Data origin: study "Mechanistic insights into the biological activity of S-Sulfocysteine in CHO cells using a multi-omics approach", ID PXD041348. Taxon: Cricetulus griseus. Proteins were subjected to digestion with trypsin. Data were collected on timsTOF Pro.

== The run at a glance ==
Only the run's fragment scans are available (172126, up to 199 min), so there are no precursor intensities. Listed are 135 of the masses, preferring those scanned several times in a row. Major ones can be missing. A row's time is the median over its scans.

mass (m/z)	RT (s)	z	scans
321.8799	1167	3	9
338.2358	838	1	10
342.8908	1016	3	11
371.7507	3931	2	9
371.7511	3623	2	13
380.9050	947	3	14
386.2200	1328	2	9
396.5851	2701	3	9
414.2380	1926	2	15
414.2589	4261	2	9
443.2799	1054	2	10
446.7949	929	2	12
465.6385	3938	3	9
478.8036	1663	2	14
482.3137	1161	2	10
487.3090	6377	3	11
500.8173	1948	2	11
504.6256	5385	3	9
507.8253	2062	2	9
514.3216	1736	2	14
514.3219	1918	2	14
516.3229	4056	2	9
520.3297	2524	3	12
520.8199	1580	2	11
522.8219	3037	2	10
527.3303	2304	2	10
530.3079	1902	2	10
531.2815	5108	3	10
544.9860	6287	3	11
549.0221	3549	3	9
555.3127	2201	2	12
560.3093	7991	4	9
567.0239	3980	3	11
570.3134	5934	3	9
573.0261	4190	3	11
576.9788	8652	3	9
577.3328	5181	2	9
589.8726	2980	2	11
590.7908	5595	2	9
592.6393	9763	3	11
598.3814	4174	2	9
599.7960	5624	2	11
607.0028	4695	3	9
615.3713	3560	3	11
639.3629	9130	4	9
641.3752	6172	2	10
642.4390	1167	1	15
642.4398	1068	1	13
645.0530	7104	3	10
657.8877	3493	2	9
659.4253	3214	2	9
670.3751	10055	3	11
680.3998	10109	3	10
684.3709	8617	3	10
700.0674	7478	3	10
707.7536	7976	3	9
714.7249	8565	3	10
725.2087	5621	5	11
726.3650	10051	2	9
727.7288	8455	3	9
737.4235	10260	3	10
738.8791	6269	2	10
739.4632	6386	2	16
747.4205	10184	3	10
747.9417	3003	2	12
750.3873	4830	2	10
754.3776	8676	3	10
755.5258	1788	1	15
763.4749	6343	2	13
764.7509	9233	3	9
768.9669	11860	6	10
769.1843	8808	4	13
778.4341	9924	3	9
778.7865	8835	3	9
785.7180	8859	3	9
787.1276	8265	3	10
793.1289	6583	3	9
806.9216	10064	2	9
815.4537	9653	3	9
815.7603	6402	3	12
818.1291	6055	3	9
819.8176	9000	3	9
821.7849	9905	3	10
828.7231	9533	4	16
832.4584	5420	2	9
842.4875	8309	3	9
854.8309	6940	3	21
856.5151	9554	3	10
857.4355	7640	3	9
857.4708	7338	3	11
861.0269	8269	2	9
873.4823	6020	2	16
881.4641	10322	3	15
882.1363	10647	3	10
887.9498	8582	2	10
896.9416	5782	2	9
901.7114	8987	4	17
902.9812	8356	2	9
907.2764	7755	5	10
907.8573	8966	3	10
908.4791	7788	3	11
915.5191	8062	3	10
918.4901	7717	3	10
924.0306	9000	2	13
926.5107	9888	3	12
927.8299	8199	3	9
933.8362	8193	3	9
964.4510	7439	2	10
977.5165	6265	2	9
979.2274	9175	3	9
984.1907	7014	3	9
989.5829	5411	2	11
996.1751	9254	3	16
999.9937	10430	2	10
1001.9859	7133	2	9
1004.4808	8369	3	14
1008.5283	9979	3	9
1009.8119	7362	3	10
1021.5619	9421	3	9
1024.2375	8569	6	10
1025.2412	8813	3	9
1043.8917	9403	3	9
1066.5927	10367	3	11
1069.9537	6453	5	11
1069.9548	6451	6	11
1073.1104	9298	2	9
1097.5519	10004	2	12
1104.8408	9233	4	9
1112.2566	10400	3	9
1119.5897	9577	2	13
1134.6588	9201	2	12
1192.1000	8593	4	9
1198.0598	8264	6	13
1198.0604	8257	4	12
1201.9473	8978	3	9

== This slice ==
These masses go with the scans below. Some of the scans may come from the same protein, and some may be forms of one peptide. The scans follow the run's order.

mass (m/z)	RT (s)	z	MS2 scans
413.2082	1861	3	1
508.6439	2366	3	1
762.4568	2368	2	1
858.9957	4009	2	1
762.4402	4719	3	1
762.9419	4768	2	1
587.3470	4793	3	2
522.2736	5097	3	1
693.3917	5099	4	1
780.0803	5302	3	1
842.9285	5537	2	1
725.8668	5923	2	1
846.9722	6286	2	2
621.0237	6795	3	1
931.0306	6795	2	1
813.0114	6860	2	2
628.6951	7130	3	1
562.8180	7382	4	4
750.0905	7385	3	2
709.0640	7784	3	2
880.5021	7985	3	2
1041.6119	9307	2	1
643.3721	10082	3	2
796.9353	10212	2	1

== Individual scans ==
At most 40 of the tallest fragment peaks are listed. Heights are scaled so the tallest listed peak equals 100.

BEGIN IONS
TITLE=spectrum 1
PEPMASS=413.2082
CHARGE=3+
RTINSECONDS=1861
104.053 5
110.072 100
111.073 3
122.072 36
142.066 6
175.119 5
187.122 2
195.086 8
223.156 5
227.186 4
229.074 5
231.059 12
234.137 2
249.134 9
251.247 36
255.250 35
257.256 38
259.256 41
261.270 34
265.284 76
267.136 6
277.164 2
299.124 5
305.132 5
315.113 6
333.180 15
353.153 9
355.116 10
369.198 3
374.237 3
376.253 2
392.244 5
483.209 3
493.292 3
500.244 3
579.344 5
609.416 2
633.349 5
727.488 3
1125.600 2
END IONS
Peak identities: 104.053 = imm(M), 110.072 = imm(H), 175.119 = y1, 369.198 = y3, 392.244 = b1, 483.209 = y4-NH3, 493.292 = b2, 500.244 = y4, 579.344 = a3
Peptide: (tmtpro)-STNMMGHR
Confidence: 0.98
From: Translocation protein SEC62 (Sec62, A0A9J7J727)

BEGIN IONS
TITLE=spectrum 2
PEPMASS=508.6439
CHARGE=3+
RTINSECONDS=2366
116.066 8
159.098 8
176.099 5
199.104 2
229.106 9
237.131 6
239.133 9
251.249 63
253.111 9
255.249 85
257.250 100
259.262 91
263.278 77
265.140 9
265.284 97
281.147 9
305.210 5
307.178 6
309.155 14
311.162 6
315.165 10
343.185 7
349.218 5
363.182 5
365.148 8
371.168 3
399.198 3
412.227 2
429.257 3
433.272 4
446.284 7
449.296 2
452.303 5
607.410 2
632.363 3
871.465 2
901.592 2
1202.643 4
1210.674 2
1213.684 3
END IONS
Peak identities: 433.272 = b1, 607.410 = y2, 632.363 = b3
Peptide: (tmtpro)-QAQAVDK(tmtpro)R
Confidence: 0.90
From: ADP-ribosylation factor GTPase-activating protein 3 (Arfgap3, G3HXT1)

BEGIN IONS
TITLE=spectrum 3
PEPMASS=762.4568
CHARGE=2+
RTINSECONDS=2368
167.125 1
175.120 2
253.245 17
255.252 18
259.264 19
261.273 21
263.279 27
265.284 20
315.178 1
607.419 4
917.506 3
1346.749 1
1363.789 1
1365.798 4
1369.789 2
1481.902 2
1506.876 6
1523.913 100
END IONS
Peak identities: 175.120 = y1, 607.419 = y2, 917.506 = b6, 1523.913 = precursor
Peptide: (tmtpro)-QAQAVDK(tmtpro)R
Confidence: 0.90
From: ADP-ribosylation factor GTPase-activating protein 3 (Arfgap3, G3HXT1)

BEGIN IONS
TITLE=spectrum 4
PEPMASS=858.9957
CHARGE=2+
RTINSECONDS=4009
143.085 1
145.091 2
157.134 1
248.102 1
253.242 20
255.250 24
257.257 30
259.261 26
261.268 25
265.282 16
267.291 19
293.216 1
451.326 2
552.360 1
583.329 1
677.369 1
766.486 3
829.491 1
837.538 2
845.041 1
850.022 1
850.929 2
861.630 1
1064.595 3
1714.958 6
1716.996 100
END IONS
Peak identities: 451.326 = y1, 552.360 = y2, 766.486 = y4, 837.538 = y5, 1064.595 = b8, 1716.996 = precursor
Peptide: (tmtpro)-STSQTAAITTK(tmtpro)
Confidence: 0.90
From: SMEK homolog 1 (Ppp4r3a, A0A9J7G324)

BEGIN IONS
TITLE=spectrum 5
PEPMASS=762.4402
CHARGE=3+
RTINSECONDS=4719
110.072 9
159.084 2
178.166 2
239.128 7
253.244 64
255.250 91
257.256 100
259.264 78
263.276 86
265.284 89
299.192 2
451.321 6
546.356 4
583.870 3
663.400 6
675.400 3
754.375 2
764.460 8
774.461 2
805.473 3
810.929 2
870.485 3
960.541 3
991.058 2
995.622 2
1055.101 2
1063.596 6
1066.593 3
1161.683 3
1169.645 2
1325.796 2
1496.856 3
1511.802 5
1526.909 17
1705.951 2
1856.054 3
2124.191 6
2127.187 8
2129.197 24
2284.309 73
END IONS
Peak identities: 451.321 = y1, 546.356 = b2, 663.400 = y6^2, 675.400 = b3, 774.461 = b4, 870.485 = y10^2, 960.541 = b6, 1325.796 = y6, 1705.951 = b10
Peptide: (tmtpro)-IQEVGEPSK(tmtpro)EEK(tmtpro)
Confidence: 0.90
From: Translocation protein SEC62 (Sec62, A0A9J7J727)

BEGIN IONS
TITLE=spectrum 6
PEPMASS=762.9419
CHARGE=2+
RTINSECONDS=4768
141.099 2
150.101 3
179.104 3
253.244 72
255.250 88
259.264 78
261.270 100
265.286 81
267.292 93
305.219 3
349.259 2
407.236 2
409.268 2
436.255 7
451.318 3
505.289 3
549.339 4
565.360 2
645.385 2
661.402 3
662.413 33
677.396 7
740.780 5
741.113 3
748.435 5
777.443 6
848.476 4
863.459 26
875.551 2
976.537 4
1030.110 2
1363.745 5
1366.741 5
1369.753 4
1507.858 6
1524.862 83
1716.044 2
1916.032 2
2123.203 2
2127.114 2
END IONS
Peak identities: 436.255 = b1, 451.318 = y1, 549.339 = b2, 565.360 = y2, 645.385 = y3-NH3, 662.413 = y3, 677.396 = b3, 748.435 = b4, 777.443 = y4, 848.476 = y5, 863.459 = b5, 976.537 = y6, 1524.862 = precursor
Peptide: (tmtpro)-MLQADPNK(tmtpro)
Confidence: 0.90
From: RNA-splicing ligase RtcB homolog (Rtcb, A0A061IPK2)

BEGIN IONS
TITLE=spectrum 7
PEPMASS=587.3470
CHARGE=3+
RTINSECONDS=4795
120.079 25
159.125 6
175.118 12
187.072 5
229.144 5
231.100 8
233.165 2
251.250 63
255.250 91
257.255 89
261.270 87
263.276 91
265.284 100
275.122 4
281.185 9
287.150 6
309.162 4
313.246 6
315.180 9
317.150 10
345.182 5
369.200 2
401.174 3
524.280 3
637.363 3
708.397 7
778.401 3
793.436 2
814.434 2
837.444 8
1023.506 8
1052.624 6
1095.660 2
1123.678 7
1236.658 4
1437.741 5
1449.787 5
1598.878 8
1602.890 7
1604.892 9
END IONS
Peak identities: 120.079 = imm(F), 175.118 = y1, 524.280 = y4, 637.363 = y5, 708.397 = y6, 837.444 = y7, 1023.506 = y9, 1052.624 = b4
Peptide: (tmtpro)-K(tmtpro)GEEALFTTR
Confidence: 0.90
From: Translocation protein SEC62 (Sec62, A0A9J7J727)

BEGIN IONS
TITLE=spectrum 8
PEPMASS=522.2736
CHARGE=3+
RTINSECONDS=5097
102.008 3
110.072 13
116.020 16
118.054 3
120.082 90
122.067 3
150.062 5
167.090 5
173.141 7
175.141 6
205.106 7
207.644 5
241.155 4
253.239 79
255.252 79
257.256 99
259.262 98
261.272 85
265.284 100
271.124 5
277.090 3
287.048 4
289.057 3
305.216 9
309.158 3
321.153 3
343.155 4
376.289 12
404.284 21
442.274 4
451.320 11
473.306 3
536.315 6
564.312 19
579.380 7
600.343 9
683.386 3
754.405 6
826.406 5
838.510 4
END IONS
Peak identities: 120.082 = imm(F), 305.216 = whole tag, 376.289 = a1, 404.284 = b1, 451.320 = y1, 536.315 = a2, 564.312 = b2, 579.380 = y3, 683.386 = a3, 826.406 = b4
Peptide: (tmtpro)-VC(cam)FDC(cam)GAK(tmtpro)
Confidence: 0.98
From: ADP-ribosylation factor GTPase-activating protein 3 (Arfgap3, G3HXT1)

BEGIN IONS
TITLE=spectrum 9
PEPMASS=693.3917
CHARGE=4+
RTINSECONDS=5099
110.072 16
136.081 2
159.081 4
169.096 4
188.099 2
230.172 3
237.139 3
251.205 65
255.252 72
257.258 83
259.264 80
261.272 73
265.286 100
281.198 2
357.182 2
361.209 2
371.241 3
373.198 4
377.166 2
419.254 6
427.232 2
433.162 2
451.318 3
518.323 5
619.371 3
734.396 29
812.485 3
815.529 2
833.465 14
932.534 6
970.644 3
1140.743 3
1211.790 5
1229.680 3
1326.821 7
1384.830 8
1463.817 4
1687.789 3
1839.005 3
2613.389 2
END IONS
Peak identities: 110.072 = imm(H), 419.254 = b1, 451.318 = y1, 518.323 = b2, 619.371 = b3, 734.396 = b4, 833.465 = b5, 932.534 = b6, 970.644 = y3, 1140.743 = y5, 1211.790 = y6, 1326.821 = y7, 1687.789 = b13, 1839.005 = y11
Peptide: (tmtpro)-NVTDVVNTC(cam)HDAGISK(tmtpro)K(tmtpro)
Confidence: 0.99
From: RNA-splicing ligase RtcB homolog (Rtcb, A0A061IPK2)

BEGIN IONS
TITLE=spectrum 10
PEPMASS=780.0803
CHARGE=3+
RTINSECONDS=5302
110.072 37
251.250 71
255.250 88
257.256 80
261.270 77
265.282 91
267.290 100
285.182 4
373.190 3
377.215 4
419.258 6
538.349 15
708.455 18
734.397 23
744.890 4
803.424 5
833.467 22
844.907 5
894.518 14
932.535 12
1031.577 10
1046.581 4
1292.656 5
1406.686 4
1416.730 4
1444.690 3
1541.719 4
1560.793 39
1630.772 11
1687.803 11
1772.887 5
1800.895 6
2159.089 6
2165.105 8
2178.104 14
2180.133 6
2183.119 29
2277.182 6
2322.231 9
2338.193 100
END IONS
Against scan 9, this peptide measures about 432.32 Da lighter. Shared peaks include that scan's b1, b4, b5, b6 and b13. Shifted by that mass: that scan's y7 to 894.518 (y6 here), y11 to 1406.686 (y10 here).
Peak identities: 110.072 = imm(H), 419.258 = b1, 538.349 = y2, 708.455 = y4, 734.397 = b4, 833.467 = b5, 894.518 = y6, 932.535 = b6, 1031.577 = y7, 1046.581 = b7, 1292.656 = y9, 1406.686 = y10, 1541.719 = b11-H2O, 1630.772 = b12, 1687.803 = b13, 1772.887 = a14, 1800.895 = b14
Peptide: (tmtpro)-NVTDVVNTC(cam)HDAGISK(tmtpro)
Confidence: 0.99
From: RNA-splicing ligase RtcB homolog (Rtcb, A0A061IPK2)

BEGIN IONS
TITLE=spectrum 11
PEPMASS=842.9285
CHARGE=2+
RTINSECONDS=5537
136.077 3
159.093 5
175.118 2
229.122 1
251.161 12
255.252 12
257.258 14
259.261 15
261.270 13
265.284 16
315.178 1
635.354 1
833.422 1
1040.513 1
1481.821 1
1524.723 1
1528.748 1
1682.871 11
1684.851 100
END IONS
Peak identities: 136.077 = imm(Y), 159.093 = imm(W), 175.118 = y1, 635.354 = b4, 1040.513 = b8, 1684.851 = precursor
Peptide: (tmtpro)-GMAAAGNYAWVNR
Confidence: 0.90
From: RNA-splicing ligase RtcB homolog (Rtcb, A0A061IPK2)

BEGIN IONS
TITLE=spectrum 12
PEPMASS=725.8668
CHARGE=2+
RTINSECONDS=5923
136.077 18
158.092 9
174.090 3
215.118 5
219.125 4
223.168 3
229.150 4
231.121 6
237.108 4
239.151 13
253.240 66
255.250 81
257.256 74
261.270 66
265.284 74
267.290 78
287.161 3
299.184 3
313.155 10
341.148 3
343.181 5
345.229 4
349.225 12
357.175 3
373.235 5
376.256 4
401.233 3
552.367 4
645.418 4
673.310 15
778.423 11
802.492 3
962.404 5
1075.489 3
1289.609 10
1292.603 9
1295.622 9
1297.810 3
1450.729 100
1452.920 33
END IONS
Peak identities: 158.092 = y1-NH3, 215.118 = y2-NH3, 376.256 = b1, 673.310 = y5, 778.423 = b5, 962.404 = y8, 1075.489 = y9, 1450.729 = precursor
Peptide: (tmtpro)-AISSDM(ox)FFGR
Confidence: 0.25
Close rivals: (tmtpro)-AISSDMYFGR, 0.25

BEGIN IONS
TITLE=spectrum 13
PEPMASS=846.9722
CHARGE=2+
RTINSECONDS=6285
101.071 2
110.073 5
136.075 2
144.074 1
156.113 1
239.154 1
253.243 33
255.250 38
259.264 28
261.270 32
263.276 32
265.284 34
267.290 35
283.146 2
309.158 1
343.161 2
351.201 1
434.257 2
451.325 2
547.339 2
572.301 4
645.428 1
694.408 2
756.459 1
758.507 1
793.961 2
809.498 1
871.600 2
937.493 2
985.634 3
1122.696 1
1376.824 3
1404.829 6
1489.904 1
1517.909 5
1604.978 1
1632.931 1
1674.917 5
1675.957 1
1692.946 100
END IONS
Peak identities: 136.075 = imm(Y), 434.257 = b1, 451.325 = y1, 547.339 = b2, 694.408 = b3, 756.459 = y4, 937.493 = b5, 1692.946 = precursor
Peptide: (tmtpro)-EIFNEYAAK(tmtpro)
Confidence: 0.65
From: RNA-splicing ligase RtcB homolog (Rtcb, A0A061IPK2), if the peptide is right

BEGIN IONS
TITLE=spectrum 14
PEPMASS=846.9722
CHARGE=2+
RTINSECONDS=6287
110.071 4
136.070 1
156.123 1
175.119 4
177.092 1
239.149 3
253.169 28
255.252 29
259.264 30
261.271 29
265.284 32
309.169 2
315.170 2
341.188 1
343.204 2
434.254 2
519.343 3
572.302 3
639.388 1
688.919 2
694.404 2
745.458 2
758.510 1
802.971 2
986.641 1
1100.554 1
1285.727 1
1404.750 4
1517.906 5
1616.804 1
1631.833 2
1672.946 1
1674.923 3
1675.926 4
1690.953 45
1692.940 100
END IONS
Peak identities: nothing assigned
Peptide: no peptide assigned

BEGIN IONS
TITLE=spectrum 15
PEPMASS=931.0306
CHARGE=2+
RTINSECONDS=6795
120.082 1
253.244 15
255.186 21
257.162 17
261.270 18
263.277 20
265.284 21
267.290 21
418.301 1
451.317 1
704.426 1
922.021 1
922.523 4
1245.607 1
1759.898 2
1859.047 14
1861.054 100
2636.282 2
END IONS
Peak identities: 120.082 = imm(F), 418.301 = b1, 451.317 = y1, 704.426 = b4, 922.021 = precursor-H2O^2, 922.523 = precursor-NH3^2, 1861.054 = precursor
Peptide: (tmtpro)-LTNASFTEIEK(tmtpro)
Confidence: 0.90
From: ADP-ribosylation factor GTPase-activating protein 3 (Arfgap3, G3HXT1)

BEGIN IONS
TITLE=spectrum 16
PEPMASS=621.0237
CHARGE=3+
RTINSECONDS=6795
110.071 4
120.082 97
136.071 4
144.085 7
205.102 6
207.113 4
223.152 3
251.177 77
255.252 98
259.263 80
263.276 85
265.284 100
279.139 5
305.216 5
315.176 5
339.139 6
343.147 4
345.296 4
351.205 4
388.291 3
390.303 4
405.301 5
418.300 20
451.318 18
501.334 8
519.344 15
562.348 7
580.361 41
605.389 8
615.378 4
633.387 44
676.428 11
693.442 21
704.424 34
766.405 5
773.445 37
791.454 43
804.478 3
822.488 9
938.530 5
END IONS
The same neutral mass as scan 15, at another charge and at about the same time. Recurring here: scan 15's b1, b4 and y1.
Peak identities: 120.082 = imm(F), 305.216 = whole tag, 390.303 = a1, 418.300 = b1, 451.318 = y1, 501.334 = b2-H2O, 519.344 = b2, 562.348 = y2-H2O, 580.361 = y2, 605.389 = a3, 615.378 = b3-H2O, 633.387 = b3, 676.428 = a4, 693.442 = y3, 704.424 = b4, 773.445 = b5-H2O, 791.454 = b5, 804.478 = y4-H2O, 822.488 = y4, 938.530 = b6
Peptide: (tmtpro)-LTNASFTEIEK(tmtpro)
Confidence: 0.99
From: ADP-ribosylation factor GTPase-activating protein 3 (Arfgap3, G3HXT1)

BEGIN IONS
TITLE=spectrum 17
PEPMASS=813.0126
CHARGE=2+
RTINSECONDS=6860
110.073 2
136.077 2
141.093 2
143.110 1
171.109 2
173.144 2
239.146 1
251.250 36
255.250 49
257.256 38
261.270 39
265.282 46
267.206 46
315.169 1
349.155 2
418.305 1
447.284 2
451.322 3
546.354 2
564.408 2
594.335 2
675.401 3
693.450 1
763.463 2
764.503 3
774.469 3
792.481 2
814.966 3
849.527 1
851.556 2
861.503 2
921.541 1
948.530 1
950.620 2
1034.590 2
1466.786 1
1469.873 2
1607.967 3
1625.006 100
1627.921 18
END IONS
Peak identities: 447.284 = b2, 451.322 = y1, 546.354 = b3, 564.408 = y2, 675.401 = b4, 774.469 = b5, 851.556 = y5, 861.503 = b6, 948.530 = b7, 950.620 = y6, 1625.006 = precursor
Peptide: (tmtpro)-AAVEVSSIIK(tmtpro)
Confidence: 0.90
From: ADP-ribosylation factor GTPase-activating protein 3 (Arfgap3, G3HXT1)

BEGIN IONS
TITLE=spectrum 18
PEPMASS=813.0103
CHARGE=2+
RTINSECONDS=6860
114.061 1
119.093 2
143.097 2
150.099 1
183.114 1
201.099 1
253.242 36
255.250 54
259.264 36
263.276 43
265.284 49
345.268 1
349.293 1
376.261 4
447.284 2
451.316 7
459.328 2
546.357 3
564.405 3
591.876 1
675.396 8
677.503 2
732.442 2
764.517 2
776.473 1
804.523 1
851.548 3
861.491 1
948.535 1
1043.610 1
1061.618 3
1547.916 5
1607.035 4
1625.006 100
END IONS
Same precursor as scan 17 and at about the same time. The peaks in common include that scan's b2, b3, b4, b6, b7, y1, y2 and y5.
Peak identities: 447.284 = b2, 451.316 = y1, 546.357 = b3, 564.405 = y2, 675.396 = b4, 764.517 = y4, 851.548 = y5, 861.491 = b6, 948.535 = b7, 1043.610 = b8-H2O, 1061.618 = b8, 1625.006 = precursor
Peptide: (tmtpro)-AAVEVSSIIK(tmtpro)
Confidence: 0.90
From: ADP-ribosylation factor GTPase-activating protein 3 (Arfgap3, G3HXT1)

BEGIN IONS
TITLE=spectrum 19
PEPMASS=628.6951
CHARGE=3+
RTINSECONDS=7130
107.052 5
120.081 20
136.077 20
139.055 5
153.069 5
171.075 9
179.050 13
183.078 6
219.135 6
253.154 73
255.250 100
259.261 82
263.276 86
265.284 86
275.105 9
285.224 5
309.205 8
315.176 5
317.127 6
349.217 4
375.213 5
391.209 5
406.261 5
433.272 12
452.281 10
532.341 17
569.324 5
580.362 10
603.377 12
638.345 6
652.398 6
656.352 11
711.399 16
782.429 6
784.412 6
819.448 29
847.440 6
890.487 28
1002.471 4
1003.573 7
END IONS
Peak identities: 433.272 = b1, 532.341 = b2, 580.362 = y2, 603.377 = b3, 711.399 = y3, 819.448 = b5, 890.487 = b6, 1003.573 = b7
Peptide: (tmtpro)-QVATDALVAMEK(tmtpro)
Confidence: 0.99
From: RNA-splicing ligase RtcB homolog (Rtcb, A0A061IPK2)

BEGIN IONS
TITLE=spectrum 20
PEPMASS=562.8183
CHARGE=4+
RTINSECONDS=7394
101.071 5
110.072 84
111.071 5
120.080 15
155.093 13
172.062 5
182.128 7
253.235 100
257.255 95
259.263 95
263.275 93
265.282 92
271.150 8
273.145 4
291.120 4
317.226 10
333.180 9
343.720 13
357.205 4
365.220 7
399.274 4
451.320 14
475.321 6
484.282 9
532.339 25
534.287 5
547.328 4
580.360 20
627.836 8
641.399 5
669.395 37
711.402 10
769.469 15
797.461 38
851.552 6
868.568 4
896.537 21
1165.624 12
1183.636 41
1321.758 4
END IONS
Compared with scan 19, the neutral mass is about 364.18 Da heavier. Recurring here: scan 19's y2 and y3. Shifted by that mass: that scan's b1 to 797.461 (b5 here), b2 to 896.537 (b6 here), b5 to 1183.636 (b9 here).
Peak identities: 101.071 = imm(Q), 110.072 = imm(H), 451.320 = y1, 475.321 = b2, 484.282 = b7^2, 532.339 = b3, 580.360 = y2, 627.836 = b10^2, 641.399 = a4, 669.395 = b4, 711.402 = y3, 797.461 = b5, 896.537 = b6, 1165.624 = b9-H2O, 1183.636 = b9
Peptide: (tmtpro)-GLGHQVATDALVAMEK(tmtpro)
Confidence: 0.99
From: RNA-splicing ligase RtcB homolog (Rtcb, A0A061IPK2)

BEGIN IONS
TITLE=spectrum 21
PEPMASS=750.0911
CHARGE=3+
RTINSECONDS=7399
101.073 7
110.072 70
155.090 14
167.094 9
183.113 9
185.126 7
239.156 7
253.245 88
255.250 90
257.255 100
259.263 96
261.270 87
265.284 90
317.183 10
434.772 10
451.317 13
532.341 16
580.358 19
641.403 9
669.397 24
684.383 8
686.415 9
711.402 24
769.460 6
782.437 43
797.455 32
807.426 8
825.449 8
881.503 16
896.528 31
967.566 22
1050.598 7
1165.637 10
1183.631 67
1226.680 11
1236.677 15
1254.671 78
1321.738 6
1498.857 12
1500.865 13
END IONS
Same neutral mass as scan 20, in a different charge state and at about the same time. Recurring here: scan 20's b3, b4, b5, b6, b9, y1, y2 and y3.
Peak identities: 110.072 = imm(H), 185.126 = internal AL, 451.317 = y1, 532.341 = b3, 580.358 = y2, 641.403 = a4, 669.397 = b4, 684.383 = b11^2, 711.402 = y3, 769.460 = a5, 782.437 = y4, 797.455 = b5, 881.503 = y5, 896.528 = b6, 967.566 = b7, 1050.598 = b8-H2O, 1165.637 = b9-H2O, 1183.631 = b9, 1226.680 = a10, 1236.677 = b10-H2O, 1254.671 = b10
Peptide: (tmtpro)-GLGHQVATDALVAMEK(tmtpro)
Confidence: 0.99
From: RNA-splicing ligase RtcB homolog (Rtcb, A0A061IPK2)

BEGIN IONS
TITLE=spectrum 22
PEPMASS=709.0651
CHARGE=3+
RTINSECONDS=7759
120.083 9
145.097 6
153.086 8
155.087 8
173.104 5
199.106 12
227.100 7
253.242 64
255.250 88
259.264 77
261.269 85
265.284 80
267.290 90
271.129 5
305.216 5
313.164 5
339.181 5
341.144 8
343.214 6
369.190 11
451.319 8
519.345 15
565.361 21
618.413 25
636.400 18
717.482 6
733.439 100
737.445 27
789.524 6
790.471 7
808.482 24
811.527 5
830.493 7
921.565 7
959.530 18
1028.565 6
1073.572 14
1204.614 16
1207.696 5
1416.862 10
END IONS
Peak identities: 305.216 = whole tag, 341.144 = internal PEN, 451.319 = y1, 519.345 = b2, 565.361 = y2, 618.413 = b3, 636.400 = y3, 733.439 = b4, 737.445 = y4, 790.471 = y5-H2O, 808.482 = y5, 830.493 = b5, 921.565 = y6, 959.530 = b6, 1073.572 = b7, 1204.614 = b8
Peptide: (tmtpro)-TLVDPENMLATANK(tmtpro)
Confidence: 0.99
From: SMEK homolog 1 (Ppp4r3a, A0A9J7G324)

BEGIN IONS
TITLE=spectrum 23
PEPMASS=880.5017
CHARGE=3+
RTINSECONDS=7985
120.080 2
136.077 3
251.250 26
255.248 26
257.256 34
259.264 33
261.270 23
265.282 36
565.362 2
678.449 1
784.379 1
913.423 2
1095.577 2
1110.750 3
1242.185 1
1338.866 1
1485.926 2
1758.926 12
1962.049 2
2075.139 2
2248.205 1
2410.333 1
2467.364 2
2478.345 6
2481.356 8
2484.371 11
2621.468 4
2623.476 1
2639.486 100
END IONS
Peak identities: 120.080 = imm(F), 136.077 = imm(Y), 565.362 = y2, 678.449 = y3, 784.379 = b4, 913.423 = b5, 1110.750 = y4, 1338.866 = y6, 1485.926 = y7, 1962.049 = b11, 2075.139 = b12, 2639.486 = precursor
Peptide: (tmtpro)-SYNDELQFLDK(tmtpro)INK(tmtpro)
Confidence: 0.90
From: RNA-splicing ligase RtcB homolog (Rtcb, A0A061IPK2)

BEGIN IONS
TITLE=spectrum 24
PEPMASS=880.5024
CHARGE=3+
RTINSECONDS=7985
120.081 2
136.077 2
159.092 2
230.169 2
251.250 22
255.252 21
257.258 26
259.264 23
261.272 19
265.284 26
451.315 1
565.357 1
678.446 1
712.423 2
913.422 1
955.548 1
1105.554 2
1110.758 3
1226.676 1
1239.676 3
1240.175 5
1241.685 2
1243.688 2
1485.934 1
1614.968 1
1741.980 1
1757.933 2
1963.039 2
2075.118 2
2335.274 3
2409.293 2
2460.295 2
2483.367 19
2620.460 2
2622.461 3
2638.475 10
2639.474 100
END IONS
The same precursor as scan 23 and at about the same time. Recurring here: that scan's b5, b12, y2, y3, y4 and y7.
Peak identities: 120.081 = imm(F), 136.077 = imm(Y), 451.315 = y1, 565.357 = y2, 678.446 = y3, 913.422 = b5, 1110.758 = y4, 1485.934 = y7, 2075.118 = b12, 2639.474 = precursor
Peptide: (tmtpro)-SYNDELQFLDK(tmtpro)INK(tmtpro)
Confidence: 0.90
From: RNA-splicing ligase RtcB homolog (Rtcb, A0A061IPK2)

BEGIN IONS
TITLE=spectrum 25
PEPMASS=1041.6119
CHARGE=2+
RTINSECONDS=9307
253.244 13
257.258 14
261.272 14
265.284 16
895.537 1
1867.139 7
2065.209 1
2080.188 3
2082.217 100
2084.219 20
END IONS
Peak identities: 2082.217 = precursor
Peptide: (ac)-GDPSK(tmtpro)QDILAIFK(tmtpro)
Confidence: 0.60
From: ADP-ribosylation factor GTPase-activating protein 3 (Arfgap3, G3HXT1), if the peptide is right

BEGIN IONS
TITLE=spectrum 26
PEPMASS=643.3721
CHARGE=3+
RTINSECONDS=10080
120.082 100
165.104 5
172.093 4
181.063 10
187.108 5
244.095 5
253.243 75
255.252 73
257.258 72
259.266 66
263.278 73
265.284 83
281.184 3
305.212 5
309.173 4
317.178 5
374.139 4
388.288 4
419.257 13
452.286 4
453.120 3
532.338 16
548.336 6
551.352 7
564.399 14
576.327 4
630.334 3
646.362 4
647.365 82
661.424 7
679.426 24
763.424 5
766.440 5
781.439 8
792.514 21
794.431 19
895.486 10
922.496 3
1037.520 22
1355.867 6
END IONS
Peak identities: 120.082 = imm(F), 305.212 = whole tag, 419.257 = b1, 532.338 = b2, 564.399 = y2, 630.334 = b3-NH3, 647.365 = b3, 661.424 = y3-H2O, 679.426 = y3, 766.440 = a4, 792.514 = y4, 794.431 = b4, 922.496 = b5, 1037.520 = b6
Peptide: (tmtpro)-NLDFQDVLDK(tmtpro)L
Confidence: 0.99
From: RNA-splicing ligase RtcB homolog (Rtcb, A0A061IPK2)

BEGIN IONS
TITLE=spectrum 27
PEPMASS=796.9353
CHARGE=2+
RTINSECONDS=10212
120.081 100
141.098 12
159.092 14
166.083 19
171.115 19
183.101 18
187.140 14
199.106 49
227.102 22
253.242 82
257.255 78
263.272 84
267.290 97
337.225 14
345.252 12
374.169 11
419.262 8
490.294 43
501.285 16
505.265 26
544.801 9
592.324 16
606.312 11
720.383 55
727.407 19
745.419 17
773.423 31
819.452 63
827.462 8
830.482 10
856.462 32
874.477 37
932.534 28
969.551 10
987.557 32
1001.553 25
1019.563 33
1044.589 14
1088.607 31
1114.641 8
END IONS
Peak identities: 120.081 = imm(F), 159.092 = imm(W), 374.169 = internal PEF, 419.262 = b1, 490.294 = b2, 505.265 = y4, 606.312 = y5, 773.423 = b4, 856.462 = b5-H2O, 874.477 = b5, 969.551 = b6-H2O, 987.557 = b6, 1088.607 = b7
Peptide: (tmtpro)-NAPWTLTPEFL
Confidence: 0.99
From: Choline-phosphate cytidylyltransferase A (PCYT1A, P49584)

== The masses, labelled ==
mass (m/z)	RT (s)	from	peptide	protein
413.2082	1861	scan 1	(tmtpro)-STNMMGHR	Sec62
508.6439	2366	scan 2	(tmtpro)-QAQAVDK(tmtpro)R	Arfgap3
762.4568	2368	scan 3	(tmtpro)-QAQAVDK(tmtpro)R	Arfgap3
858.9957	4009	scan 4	(tmtpro)-STSQTAAITTK(tmtpro)	Ppp4r3a
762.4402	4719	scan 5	(tmtpro)-IQEVGEPSK(tmtpro)EEK(tmtpro)	Sec62
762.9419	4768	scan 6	(tmtpro)-MLQADPNK(tmtpro)	Rtcb
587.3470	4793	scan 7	(tmtpro)-K(tmtpro)GEEALFTTR	Sec62
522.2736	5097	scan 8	(tmtpro)-VC(cam)FDC(cam)GAK(tmtpro)	Arfgap3
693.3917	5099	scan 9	(tmtpro)-NVTDVVNTC(cam)HDAGISK(tmtpro)K(tmtpro)	Rtcb
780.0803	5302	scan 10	(tmtpro)-NVTDVVNTC(cam)HDAGISK(tmtpro)	Rtcb
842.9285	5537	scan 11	(tmtpro)-GMAAAGNYAWVNR	Rtcb
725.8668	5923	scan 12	(tmtpro)-AISSDM(ox)FFGR (only a guess)	-
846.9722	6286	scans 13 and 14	(tmtpro)-EIFNEYAAK(tmtpro) (uncertain)	Rtcb, if the peptide is right
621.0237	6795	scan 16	(tmtpro)-LTNASFTEIEK(tmtpro)	Arfgap3
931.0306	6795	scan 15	(tmtpro)-LTNASFTEIEK(tmtpro)	Arfgap3
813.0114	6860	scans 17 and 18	(tmtpro)-AAVEVSSIIK(tmtpro)	Arfgap3
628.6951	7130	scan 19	(tmtpro)-QVATDALVAMEK(tmtpro)	Rtcb
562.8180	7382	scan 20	(tmtpro)-GLGHQVATDALVAMEK(tmtpro)	Rtcb
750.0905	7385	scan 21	(tmtpro)-GLGHQVATDALVAMEK(tmtpro)	Rtcb
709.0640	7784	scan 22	(tmtpro)-TLVDPENMLATANK(tmtpro)	Ppp4r3a
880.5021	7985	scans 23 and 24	(tmtpro)-SYNDELQFLDK(tmtpro)INK(tmtpro)	Rtcb
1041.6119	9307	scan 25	(ac)-GDPSK(tmtpro)QDILAIFK(tmtpro) (uncertain)	Arfgap3, if the peptide is right
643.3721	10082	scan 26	(tmtpro)-NLDFQDVLDK(tmtpro)L	Rtcb
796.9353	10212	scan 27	(tmtpro)-NAPWTLTPEFL	PCYT1A

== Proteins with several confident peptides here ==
- Scans 1, 5 and 7: 3 peptides of Translocation protein SEC62 (Sec62, A0A9J7J727). These scans cover residues 11-22, 36-43 and 66-75 of its 426 residues.
- Scans 2, 3, 8, 15, 16, 17 and 18: 4 peptides of ADP-ribosylation factor GTPase-activating protein 3 (Arfgap3, G3HXT1). These scans cover residues 24-31, 206-215 and 237-255 of its 517 residues. Scan 25 may belong here too.
- Scans 4 and 22: 2 peptides of SMEK homolog 1 (Ppp4r3a, A0A9J7G324). These scans cover residues 454-467 and 787-797 of its 833 residues.
- Scans 6, 9, 10, 11, 19, 20, 21, 23, 24 and 26: 8 peptides of RNA-splicing ligase RtcB homolog (Rtcb, A0A061IPK2). These scans cover residues 4-17, 199-206, 264-279, 309-321, 442-452 and 477-493 of its 505 residues. Scan 13 may belong here too.